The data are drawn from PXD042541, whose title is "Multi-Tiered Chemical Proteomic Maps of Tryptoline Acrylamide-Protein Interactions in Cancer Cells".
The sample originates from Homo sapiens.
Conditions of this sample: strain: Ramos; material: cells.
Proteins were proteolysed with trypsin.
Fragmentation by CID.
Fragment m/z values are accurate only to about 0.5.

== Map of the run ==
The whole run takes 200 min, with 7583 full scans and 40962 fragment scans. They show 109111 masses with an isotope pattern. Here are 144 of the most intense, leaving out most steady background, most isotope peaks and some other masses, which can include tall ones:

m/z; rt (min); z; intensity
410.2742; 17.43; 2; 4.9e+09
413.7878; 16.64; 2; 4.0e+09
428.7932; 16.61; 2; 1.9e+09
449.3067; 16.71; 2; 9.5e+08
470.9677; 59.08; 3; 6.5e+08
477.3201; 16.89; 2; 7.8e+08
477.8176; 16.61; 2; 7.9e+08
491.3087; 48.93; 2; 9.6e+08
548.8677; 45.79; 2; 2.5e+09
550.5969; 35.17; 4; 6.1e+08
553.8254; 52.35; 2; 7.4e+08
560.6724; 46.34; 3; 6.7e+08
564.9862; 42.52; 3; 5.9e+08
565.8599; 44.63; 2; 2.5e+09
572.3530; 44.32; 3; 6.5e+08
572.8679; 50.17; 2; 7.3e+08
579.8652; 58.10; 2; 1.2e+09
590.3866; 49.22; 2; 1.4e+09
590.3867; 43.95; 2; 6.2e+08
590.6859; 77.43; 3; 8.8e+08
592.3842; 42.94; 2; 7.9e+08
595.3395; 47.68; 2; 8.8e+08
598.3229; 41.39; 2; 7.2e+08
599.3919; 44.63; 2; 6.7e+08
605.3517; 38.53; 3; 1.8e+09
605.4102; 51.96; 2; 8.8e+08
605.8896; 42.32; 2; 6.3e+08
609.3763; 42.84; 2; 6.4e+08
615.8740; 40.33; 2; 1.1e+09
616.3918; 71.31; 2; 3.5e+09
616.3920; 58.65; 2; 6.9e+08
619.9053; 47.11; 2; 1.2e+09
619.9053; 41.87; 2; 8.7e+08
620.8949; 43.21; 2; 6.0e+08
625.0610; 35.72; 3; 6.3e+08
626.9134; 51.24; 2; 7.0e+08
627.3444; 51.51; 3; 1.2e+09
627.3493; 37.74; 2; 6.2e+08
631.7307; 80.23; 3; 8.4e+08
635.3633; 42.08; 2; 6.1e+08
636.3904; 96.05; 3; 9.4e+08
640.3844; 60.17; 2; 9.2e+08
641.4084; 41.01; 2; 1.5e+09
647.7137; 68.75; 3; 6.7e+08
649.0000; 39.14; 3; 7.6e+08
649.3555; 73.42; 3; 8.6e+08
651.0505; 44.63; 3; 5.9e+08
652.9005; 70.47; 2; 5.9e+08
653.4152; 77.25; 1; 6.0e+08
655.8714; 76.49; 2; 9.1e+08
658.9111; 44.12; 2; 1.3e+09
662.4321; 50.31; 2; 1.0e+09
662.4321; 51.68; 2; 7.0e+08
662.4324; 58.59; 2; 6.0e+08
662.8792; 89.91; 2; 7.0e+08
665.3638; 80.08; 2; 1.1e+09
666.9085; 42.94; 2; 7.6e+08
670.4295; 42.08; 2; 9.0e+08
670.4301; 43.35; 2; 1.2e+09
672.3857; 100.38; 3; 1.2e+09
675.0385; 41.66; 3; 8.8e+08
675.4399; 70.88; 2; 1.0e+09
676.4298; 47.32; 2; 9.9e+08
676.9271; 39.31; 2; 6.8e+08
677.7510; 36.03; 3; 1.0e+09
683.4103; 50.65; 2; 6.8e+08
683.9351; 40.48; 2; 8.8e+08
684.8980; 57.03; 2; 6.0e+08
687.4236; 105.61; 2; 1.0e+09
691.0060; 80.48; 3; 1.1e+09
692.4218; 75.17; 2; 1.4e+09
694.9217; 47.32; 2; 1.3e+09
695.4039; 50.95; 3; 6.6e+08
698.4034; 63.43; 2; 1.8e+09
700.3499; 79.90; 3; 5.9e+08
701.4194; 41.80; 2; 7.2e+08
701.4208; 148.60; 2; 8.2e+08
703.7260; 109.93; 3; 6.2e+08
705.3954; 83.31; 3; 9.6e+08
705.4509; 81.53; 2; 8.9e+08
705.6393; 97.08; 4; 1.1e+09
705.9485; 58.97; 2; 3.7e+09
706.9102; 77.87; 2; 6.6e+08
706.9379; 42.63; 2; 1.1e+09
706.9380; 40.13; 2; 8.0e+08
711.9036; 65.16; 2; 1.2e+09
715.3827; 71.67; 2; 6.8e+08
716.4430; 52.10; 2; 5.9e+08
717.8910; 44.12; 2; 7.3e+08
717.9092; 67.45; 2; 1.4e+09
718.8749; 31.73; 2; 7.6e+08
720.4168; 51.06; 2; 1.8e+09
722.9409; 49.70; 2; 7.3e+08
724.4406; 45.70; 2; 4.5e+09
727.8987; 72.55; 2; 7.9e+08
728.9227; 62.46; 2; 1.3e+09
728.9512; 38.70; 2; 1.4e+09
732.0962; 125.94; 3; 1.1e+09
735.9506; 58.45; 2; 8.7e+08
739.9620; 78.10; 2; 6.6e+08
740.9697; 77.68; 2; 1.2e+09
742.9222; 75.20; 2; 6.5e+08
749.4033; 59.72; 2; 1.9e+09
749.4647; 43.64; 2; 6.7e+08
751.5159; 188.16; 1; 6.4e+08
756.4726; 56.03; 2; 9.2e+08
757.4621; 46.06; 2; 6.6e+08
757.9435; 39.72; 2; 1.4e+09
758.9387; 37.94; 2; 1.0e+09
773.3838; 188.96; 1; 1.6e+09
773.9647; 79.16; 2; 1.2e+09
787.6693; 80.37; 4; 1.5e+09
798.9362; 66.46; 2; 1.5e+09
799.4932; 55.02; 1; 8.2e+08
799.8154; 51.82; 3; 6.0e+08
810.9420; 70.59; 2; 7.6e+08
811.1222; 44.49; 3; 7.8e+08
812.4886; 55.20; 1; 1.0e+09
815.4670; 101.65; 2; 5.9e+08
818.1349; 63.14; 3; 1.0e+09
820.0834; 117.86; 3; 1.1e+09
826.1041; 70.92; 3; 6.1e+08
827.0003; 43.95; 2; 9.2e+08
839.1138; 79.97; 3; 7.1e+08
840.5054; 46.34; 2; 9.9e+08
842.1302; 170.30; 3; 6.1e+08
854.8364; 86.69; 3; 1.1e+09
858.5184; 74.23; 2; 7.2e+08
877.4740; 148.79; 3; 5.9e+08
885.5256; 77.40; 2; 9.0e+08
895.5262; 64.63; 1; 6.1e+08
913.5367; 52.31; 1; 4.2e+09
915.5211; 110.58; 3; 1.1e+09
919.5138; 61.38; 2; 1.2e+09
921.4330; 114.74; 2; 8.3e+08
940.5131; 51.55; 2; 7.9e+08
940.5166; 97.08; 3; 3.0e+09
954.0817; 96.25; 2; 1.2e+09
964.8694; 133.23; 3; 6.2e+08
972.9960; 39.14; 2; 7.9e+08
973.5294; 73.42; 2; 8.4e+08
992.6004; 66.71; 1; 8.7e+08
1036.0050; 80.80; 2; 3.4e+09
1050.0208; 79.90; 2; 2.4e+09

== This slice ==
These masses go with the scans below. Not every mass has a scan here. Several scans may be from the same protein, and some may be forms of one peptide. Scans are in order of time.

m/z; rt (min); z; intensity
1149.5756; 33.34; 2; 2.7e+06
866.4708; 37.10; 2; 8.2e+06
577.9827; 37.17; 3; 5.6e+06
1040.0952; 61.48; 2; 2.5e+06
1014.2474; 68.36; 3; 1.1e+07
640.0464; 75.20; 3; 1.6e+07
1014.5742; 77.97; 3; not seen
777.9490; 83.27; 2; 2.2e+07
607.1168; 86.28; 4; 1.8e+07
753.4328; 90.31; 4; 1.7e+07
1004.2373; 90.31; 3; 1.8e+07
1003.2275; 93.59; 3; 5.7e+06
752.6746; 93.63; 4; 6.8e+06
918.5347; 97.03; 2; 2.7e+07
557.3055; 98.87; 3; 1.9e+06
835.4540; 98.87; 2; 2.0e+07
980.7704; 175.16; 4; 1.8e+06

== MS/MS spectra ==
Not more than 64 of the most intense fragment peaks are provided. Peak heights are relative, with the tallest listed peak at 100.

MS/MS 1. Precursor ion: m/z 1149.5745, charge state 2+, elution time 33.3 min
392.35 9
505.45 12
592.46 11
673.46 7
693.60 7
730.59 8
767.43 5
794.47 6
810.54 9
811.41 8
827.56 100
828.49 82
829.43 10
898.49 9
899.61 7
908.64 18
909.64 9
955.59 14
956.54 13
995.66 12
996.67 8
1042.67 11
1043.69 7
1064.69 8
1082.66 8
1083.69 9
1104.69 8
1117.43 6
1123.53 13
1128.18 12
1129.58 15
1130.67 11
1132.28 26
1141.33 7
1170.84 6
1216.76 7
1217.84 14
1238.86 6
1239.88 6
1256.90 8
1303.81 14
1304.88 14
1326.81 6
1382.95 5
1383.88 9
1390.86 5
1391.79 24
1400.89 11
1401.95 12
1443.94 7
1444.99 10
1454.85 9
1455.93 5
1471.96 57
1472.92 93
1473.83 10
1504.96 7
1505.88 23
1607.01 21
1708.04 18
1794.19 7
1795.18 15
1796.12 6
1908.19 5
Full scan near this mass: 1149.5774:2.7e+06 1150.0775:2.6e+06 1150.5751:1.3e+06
Potential peptides:
* (tmtpro)-SLSTTNSSSSSGAPGPC(cam)GLAR (prob. 0.99)
From: Myocardin-related transcription factor A (MRTFA, Q969V6)
Assigned peaks: b1 = 392.35; b2 = 505.45; b3 = 592.46; y6 = 673.46; b4 = 693.60; y7 = 730.59; y8-17 = 810.54; y8 = 827.56; y9 = 898.49; b6 = 908.64; b6 13C = 909.64; y10 = 955.59; b7 = 995.66; b7 13C = 996.67; y11 = 1042.67; y11 13C = 1043.69; b8-18 = 1064.69; b8 = 1082.66; y12 = 1129.58; y12 13C = 1130.67; y13 = 1216.76; b10-18 = 1238.86; b10 = 1256.90; y14 = 1303.81; y14 13C = 1304.88; b11-17 = 1326.81; b12-17 = 1383.88; y15 = 1390.86; b12 = 1400.89; a13 = 1443.94; b13-17 = 1454.85; b13-17 13C = 1455.93; b13 = 1471.96; y16 = 1504.96

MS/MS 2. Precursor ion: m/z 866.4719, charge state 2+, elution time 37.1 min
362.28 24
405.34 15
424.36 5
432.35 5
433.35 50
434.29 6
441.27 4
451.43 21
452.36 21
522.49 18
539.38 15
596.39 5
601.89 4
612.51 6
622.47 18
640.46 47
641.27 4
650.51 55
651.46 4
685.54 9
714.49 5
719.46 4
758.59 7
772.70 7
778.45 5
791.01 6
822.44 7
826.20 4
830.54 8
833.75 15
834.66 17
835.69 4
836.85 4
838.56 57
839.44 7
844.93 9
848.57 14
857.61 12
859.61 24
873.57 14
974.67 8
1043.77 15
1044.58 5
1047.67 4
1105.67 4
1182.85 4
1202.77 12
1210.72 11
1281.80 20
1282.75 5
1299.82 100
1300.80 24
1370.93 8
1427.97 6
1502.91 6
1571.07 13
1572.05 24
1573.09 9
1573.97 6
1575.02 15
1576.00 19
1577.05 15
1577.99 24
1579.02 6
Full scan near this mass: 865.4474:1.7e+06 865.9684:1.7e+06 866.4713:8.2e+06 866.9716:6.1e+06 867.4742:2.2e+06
Potential peptides:
* (tmtpro)-GAPPMDSSYAK(tmtpro) (prob. 0.99)
From: Myocardin-related transcription factor A (MRTFA, Q969V6)
Assigned peaks: b1 = 362.28; a2 = 405.34; b2 = 433.35; b2 13C = 434.29; y1 = 451.43; y2 = 522.49; y8(2+) = 601.89; y9(2+) = 650.51; y3 = 685.54; b5 = 758.59; y4 = 772.70; parent-18(2+) = 857.61; y5 = 859.61; b6 = 873.57; y6 = 974.67; b8 = 1047.67; y7 = 1105.67; y8 = 1202.77; b9 = 1210.72; b10 or y9-18 = 1281.80; y9 = 1299.82; y9 13C = 1300.80; y10 = 1370.93

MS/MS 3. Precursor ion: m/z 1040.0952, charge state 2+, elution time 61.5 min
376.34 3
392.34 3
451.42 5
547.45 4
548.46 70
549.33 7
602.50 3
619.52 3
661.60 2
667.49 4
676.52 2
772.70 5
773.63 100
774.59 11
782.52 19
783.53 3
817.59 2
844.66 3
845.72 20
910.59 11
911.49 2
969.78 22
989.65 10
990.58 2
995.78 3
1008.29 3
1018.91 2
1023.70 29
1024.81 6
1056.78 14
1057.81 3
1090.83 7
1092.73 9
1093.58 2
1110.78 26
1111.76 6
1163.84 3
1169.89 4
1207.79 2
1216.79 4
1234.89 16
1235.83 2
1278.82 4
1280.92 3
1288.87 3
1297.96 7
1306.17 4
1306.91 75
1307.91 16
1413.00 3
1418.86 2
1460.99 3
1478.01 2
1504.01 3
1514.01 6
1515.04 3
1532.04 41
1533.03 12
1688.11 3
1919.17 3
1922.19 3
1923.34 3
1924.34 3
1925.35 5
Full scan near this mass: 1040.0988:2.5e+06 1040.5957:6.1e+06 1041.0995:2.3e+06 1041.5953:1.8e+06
Potential peptides:
* (tmtpro)-AYQDQISPVPGAPK(tmtpro) (prob. 0.99)
From: Myocardin-related transcription factor A (MRTFA, Q969V6)
Assigned peaks: b1 = 376.34; y1 = 451.42; y2 = 548.46; y2 13C = 549.33; y3-17 = 602.50; y3 = 619.52; b3 = 667.49; y4 = 676.52; y5 = 773.63; y5 13C = 774.59; b4 = 782.52; b4 13C = 783.53; b5 = 910.59; b5 13C = 911.49; y7 = 969.78; a6 = 995.78; b6 = 1023.70; b6 13C = 1024.81; y8 = 1056.78; y8 13C = 1057.81; b7-18 = 1092.73; b7-18 13C = 1093.58; b7 = 1110.78; b7 13C = 1111.76; y9 = 1169.89; b8 = 1207.79; a9 = 1278.82; y10-17 = 1280.92; b9-18 = 1288.87; y10 = 1297.96; b9 = 1306.91; b9 13C = 1307.91; y11 = 1413.00; b11 = 1460.99; a12 = 1504.01; b12-18 = 1514.01; b12 = 1532.04; b12 13C = 1533.03

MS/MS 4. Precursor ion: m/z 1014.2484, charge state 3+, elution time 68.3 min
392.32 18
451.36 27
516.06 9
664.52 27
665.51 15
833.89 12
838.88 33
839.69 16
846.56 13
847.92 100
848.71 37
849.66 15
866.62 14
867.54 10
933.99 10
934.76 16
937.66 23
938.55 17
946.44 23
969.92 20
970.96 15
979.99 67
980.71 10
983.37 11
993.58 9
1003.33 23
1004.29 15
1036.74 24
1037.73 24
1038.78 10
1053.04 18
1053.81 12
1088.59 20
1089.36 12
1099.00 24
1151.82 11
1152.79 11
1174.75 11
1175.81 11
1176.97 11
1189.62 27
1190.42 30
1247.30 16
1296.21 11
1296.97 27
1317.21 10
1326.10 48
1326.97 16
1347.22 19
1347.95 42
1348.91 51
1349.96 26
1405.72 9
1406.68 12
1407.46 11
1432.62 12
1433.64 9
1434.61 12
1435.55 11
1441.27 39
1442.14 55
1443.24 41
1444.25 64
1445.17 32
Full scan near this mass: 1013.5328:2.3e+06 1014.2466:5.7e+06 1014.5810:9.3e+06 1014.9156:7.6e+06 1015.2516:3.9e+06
Potential peptides:
* (tmtpro)-SPSNGVGSLASK(tmtpro)PVDVASDNVK(tmtpro) (prob. 0.99)
From: Trimeric intracellular cation channel type B (TMEM38B, Q9NVV0)
Assigned peaks: b1 = 392.32; y1 = 451.36; y3 = 664.52; y3 13C = 665.51; b12-18(2+) = 838.88; b6 = 846.56; b12(2+) = 847.92; y5 = 866.62; y5 13C = 867.54; y6 = 937.66; y6 13C = 938.55; y13(2+) = 969.92; b15(2+) = 1003.33; y7 = 1036.74; b16(2+) = 1053.04; y8 = 1151.82; b10 = 1174.75; y10 = 1347.95

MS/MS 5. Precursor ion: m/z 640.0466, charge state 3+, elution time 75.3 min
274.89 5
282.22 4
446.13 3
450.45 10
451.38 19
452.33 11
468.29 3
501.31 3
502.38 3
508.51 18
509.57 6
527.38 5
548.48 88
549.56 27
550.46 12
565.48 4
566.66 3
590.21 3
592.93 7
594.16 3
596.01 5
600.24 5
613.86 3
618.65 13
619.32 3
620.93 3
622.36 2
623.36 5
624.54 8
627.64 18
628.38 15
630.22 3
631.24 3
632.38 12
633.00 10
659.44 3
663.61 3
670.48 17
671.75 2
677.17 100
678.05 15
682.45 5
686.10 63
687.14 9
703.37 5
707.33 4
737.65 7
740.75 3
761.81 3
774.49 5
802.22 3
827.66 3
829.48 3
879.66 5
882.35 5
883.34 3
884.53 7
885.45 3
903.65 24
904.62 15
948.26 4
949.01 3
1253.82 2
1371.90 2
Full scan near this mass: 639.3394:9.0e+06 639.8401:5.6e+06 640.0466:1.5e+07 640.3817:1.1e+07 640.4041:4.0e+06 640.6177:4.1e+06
Potential peptides:
* (tmtpro)-LNLEEPPSSVPK(tmtpro) (prob. 0.90)
From: Receptor-interacting serine/threonine-protein kinase 3 (RIPK3, Q9Y572)
Assigned peaks: y2(2+) = 274.89; y1 = 451.38; y7(2+) = 508.51; y2 = 548.48; b8(2+) = 592.93; b9-18(2+) or b3-18 = 627.64; b3-17 or y9-18(2+) = 628.38; b10-18(2+) = 677.17; b10(2+) = 686.10; b4 = 774.49; b5 = 903.65; b5 13C = 904.62; b9-18 = 1253.82

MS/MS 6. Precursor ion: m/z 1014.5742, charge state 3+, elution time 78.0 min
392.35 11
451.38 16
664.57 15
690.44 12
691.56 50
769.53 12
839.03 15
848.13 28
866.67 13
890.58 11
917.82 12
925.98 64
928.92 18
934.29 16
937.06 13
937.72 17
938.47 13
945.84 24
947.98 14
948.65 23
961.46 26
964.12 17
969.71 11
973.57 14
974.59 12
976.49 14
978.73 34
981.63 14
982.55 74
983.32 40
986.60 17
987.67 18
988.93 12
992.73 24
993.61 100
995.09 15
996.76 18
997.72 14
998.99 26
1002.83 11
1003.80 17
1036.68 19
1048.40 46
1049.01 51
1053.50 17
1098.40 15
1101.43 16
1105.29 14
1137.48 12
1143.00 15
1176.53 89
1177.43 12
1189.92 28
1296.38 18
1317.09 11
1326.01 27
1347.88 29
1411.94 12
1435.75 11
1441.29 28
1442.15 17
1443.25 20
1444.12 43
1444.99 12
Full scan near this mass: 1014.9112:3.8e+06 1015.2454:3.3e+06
Compared with scan 4, the neutral mass is about 0.98 Da heavier. Shared peaks include that scan's b16(2+), y1, y3, y5, y6, y7, y10 and y13(2+).
Potential peptides:
* (tmtpro)-SPSN(deam)GVGSLASK(tmtpro)PVDVASDNVK(tmtpro) (prob. 0.75)
From: Trimeric intracellular cation channel type B (TMEM38B, Q9NVV0), if the peptide is right
Assigned peaks: b1 = 392.35; y1 = 451.38; y3 = 664.57; b4 = 691.56; b12(2+) = 848.13; y5 = 866.67; y11(2+) = 890.58; y12(2+) = 934.29; y6 = 937.72; y13(2+) = 969.71; b8-18 = 973.57; b15(2+) = 1003.80; y7 = 1036.68; b16(2+) = 1053.50; y16(2+) = 1098.40; y18(2+) = 1176.53; b19(2+) = 1189.92; b21(2+) = 1296.38; y21(2+) = 1326.01; y10 = 1347.88

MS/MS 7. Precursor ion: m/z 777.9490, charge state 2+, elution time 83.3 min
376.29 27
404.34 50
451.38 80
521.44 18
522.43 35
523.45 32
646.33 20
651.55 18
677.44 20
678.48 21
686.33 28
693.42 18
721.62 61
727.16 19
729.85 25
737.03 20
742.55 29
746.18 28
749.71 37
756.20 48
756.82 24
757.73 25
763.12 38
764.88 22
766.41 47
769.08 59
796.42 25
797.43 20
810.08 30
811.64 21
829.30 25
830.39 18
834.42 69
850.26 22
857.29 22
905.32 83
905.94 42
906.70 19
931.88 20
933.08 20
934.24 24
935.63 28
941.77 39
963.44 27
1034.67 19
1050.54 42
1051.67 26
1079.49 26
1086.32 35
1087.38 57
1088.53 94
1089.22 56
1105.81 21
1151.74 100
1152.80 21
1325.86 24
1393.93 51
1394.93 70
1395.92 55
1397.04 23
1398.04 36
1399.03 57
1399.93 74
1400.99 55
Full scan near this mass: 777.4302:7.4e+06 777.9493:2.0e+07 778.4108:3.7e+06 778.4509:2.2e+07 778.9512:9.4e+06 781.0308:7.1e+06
Potential peptides:
* (tmtpro)-VTSLETVAQFR (prob. 0.99)
From: Ubiquitin carboxyl-terminal hydrolase 42 (USP42, Q9H9J4)
Assigned peaks: a1 = 376.29; b1 = 404.34; y4 = 521.44; a4 = 677.44; y6 = 721.62; parent-18(2+) = 769.08; b5 = 834.42; y7 = 850.26; b6 = 935.63; y8 = 963.44; b7 = 1034.67; y9 = 1050.54; y9 13C = 1051.67; b8 = 1105.81; y10 = 1151.74; y10 13C = 1152.80

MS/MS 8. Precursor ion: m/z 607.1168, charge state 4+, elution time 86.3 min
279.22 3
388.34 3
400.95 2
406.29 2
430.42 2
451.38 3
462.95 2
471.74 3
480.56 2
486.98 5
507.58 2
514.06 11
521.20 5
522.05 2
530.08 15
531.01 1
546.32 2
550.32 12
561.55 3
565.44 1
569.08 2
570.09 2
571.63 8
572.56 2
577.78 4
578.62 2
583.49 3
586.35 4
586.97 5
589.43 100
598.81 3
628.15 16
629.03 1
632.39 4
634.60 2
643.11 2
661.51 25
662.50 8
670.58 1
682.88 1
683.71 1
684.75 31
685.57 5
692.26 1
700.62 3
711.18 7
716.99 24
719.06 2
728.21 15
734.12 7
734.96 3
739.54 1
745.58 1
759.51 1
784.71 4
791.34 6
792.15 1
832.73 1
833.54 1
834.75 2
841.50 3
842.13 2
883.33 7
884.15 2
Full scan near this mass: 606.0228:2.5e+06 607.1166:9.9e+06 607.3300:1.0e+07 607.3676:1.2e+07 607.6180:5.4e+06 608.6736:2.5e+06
Potential peptides:
* DLK(tmtpro)PSNVLLDPELHVK(tmtpro) (prob. 0.99)
From: Receptor-interacting serine/threonine-protein kinase 3 (RIPK3, Q9Y572)
Assigned peaks: y1 = 451.38; y6(2+) = 514.06; b7(2+) = 530.08; y2 = 550.32; b8(2+) = 586.35; y13(3+) = 589.43; y8(2+) = 628.15; b9(2+) = 643.11; b3 = 661.51; b3 13C = 662.50; y9(2+) = 684.75; b10(2+) = 700.62; y10(2+) = 734.12; y12(2+) = 834.75

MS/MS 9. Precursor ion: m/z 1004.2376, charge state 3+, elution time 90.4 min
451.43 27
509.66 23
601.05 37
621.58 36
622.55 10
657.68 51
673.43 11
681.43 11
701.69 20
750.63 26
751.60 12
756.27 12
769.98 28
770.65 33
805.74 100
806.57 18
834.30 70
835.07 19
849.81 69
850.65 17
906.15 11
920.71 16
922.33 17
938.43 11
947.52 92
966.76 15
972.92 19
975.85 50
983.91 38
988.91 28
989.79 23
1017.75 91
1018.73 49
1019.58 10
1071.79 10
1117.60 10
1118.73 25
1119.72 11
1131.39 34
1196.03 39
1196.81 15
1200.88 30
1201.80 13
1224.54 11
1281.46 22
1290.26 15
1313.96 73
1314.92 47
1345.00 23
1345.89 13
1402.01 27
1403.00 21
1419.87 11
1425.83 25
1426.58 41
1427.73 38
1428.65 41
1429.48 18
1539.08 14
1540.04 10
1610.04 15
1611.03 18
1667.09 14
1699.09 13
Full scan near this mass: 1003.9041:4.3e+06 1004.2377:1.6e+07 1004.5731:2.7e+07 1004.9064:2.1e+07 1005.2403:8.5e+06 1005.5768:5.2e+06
Potential peptides:
* (tmtpro)-QNRPSLAELPQAGPETPGLEGLK(tmtpro) (prob. 0.99)
From: Receptor-interacting serine/threonine-protein kinase 3 (RIPK3, Q9Y572)
Assigned peaks: y1 = 451.43; y7(2+) = 509.66; b8(2+) = 601.05; y3 = 621.58; y3 13C = 622.55; b9(2+) = 657.68; y11(2+) = 701.69; y4 = 750.63; y4 13C = 751.60; b11(2+) = 769.98; b12(2+) = 805.74; b13(2+) = 834.30; y14(2+) = 849.81; y15(2+) = 906.15; y6 = 920.71; b16-18(2+) = 988.91; y7 = 1017.75; y7 13C = 1018.73; b7 = 1071.79; y8 = 1118.73; y8 13C = 1119.72; b19(2+) = 1131.39; b20(2+) = 1196.03; b8 = 1200.88; b8 13C = 1201.80; b21(2+) or y21-17(2+) = 1224.54; b9 = 1313.96; b9 13C = 1314.92; y10 = 1345.00; y10 13C = 1345.89; y11 = 1402.01; y11 13C = 1403.00; b11 = 1539.08; b11 13C = 1540.04; b12 = 1610.04; b12 13C = 1611.03; b13 = 1667.09

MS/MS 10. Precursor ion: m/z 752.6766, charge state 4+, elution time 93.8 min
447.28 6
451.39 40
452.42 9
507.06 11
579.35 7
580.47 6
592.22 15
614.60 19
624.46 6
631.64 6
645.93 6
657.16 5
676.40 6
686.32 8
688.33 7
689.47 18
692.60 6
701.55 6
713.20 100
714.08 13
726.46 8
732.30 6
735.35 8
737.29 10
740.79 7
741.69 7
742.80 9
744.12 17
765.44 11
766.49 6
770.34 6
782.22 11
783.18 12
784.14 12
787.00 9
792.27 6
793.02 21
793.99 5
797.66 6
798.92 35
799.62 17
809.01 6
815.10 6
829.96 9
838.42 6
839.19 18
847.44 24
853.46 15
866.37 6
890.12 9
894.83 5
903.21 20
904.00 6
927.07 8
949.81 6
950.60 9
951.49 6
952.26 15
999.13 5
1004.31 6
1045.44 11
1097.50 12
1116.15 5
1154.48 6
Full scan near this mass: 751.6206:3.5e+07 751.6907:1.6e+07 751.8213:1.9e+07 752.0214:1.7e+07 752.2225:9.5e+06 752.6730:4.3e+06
Potential peptides:
* (tmtpro)-ALEQFVK(tmtpro)PEQLDGENSYK(tmtpro) (prob. 0.95)
From: Ubiquitin carboxyl-terminal hydrolase 42 (USP42, Q9H9J4)
Assigned peaks: y1 = 451.39; y1 13C = 452.42; y2 = 614.60; y3 = 701.55; b7(2+) = 713.20; y10(2+) = 744.12; b10(2+) = 890.12; b12(2+) = 1004.31; b14(2+) = 1097.50

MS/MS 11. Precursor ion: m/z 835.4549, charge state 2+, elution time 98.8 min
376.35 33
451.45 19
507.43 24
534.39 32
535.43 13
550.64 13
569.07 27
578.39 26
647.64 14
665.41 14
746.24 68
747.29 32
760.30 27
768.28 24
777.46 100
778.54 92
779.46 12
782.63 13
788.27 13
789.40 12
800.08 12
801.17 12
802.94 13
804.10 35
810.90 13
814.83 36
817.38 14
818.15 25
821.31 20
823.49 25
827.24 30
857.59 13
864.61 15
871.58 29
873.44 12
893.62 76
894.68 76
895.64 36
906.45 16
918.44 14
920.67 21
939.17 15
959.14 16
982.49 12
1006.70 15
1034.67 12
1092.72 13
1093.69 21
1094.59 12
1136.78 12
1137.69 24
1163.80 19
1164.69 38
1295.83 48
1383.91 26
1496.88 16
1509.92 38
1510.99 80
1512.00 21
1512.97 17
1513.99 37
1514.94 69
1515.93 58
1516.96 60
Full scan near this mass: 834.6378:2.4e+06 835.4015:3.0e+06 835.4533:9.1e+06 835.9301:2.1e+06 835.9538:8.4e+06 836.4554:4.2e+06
Potential peptides:
* (tmtpro)-AMASLDNEFVLR (prob. 0.99)
From: Receptor-interacting serine/threonine-protein kinase 3 (RIPK3, Q9Y572)
Assigned peaks: b1 = 376.35; b2 = 507.43; y4 = 534.39; y4 13C = 535.43; b3 = 578.39; b4 = 665.41; y6 = 777.46; b6 = 893.62; y9 = 1092.72; y10 = 1163.80

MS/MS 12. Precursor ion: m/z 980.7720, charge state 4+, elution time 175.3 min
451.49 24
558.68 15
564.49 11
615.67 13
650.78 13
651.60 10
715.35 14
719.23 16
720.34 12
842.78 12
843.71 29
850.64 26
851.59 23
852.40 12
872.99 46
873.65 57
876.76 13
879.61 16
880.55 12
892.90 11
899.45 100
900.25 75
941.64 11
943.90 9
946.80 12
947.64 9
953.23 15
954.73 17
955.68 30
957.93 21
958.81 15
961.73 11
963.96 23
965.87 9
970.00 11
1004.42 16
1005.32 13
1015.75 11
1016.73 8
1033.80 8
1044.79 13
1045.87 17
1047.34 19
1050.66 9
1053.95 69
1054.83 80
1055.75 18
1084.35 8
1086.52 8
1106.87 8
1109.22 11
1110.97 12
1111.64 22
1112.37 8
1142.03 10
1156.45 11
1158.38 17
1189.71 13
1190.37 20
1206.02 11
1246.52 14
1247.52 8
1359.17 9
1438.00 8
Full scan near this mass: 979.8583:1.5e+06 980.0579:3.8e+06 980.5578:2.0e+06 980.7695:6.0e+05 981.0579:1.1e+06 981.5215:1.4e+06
Potential peptides:
* (tmtpro)-SLTPVTLVLAEDGTIVDDDDYFLC(cam)LPSNTK(tmtpro) (prob. 0.90)
From: DNA fragmentation factor subunit alpha (DFFA, O00273)
Assigned peaks: y1 = 451.49; y5 = 850.64; b15-18(2+) = 899.45; y13(2+) or y6-17 = 946.80; b16(2+) = 957.93; y15(2+) = 1053.95; y7-17 = 1106.87

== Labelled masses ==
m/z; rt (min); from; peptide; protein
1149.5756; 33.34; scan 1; (tmtpro)-SLSTTNSSSSSGAPGPC(cam)GLAR; MRTFA
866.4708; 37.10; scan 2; (tmtpro)-GAPPMDSSYAK(tmtpro); MRTFA
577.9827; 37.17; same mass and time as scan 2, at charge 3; (tmtpro)-GAPPMDSSYAK(tmtpro); MRTFA
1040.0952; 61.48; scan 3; (tmtpro)-AYQDQISPVPGAPK(tmtpro); MRTFA
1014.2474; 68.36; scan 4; (tmtpro)-SPSNGVGSLASK(tmtpro)PVDVASDNVK(tmtpro); TMEM38B
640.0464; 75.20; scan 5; (tmtpro)-LNLEEPPSSVPK(tmtpro); RIPK3
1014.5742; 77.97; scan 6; (tmtpro)-SPSN(deam)GVGSLASK(tmtpro)PVDVASDNVK(tmtpro) (uncertain); TMEM38B, if the peptide is right
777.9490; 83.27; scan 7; (tmtpro)-VTSLETVAQFR; USP42
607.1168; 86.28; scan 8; DLK(tmtpro)PSNVLLDPELHVK(tmtpro); RIPK3
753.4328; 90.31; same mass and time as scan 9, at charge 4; (tmtpro)-QNRPSLAELPQAGPETPGLEGLK(tmtpro); RIPK3
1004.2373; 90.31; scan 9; (tmtpro)-QNRPSLAELPQAGPETPGLEGLK(tmtpro); RIPK3
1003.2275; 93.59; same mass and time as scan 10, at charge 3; (tmtpro)-ALEQFVK(tmtpro)PEQLDGENSYK(tmtpro); USP42
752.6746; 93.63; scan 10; (tmtpro)-ALEQFVK(tmtpro)PEQLDGENSYK(tmtpro); USP42
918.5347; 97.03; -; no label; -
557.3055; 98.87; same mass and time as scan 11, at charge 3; (tmtpro)-AMASLDNEFVLR; RIPK3
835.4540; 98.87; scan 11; (tmtpro)-AMASLDNEFVLR; RIPK3
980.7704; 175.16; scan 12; (tmtpro)-SLTPVTLVLAEDGTIVDDDDYFLC(cam)LPSNTK(tmtpro); DFFA

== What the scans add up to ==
- Scans 1, 2 and 3: 3 peptides of Myocardin-related transcription factor A (MRTFA, Q969V6). These scans cover residues 251-261, 310-330 and 379-392 of its 931 residues.
- Scans 5, 8, 9 and 11: 4 peptides of Receptor-interacting serine/threonine-protein kinase 3 (RIPK3, Q9Y572). These scans cover residues 63-74, 142-157, 237-259 and 352-363 of its 518 residues.
- Scans 7 and 10: 2 peptides of Ubiquitin carboxyl-terminal hydrolase 42 (USP42, Q9H9J4). These scans cover residues 273-290 and 1261-1271 of its 1324 residues.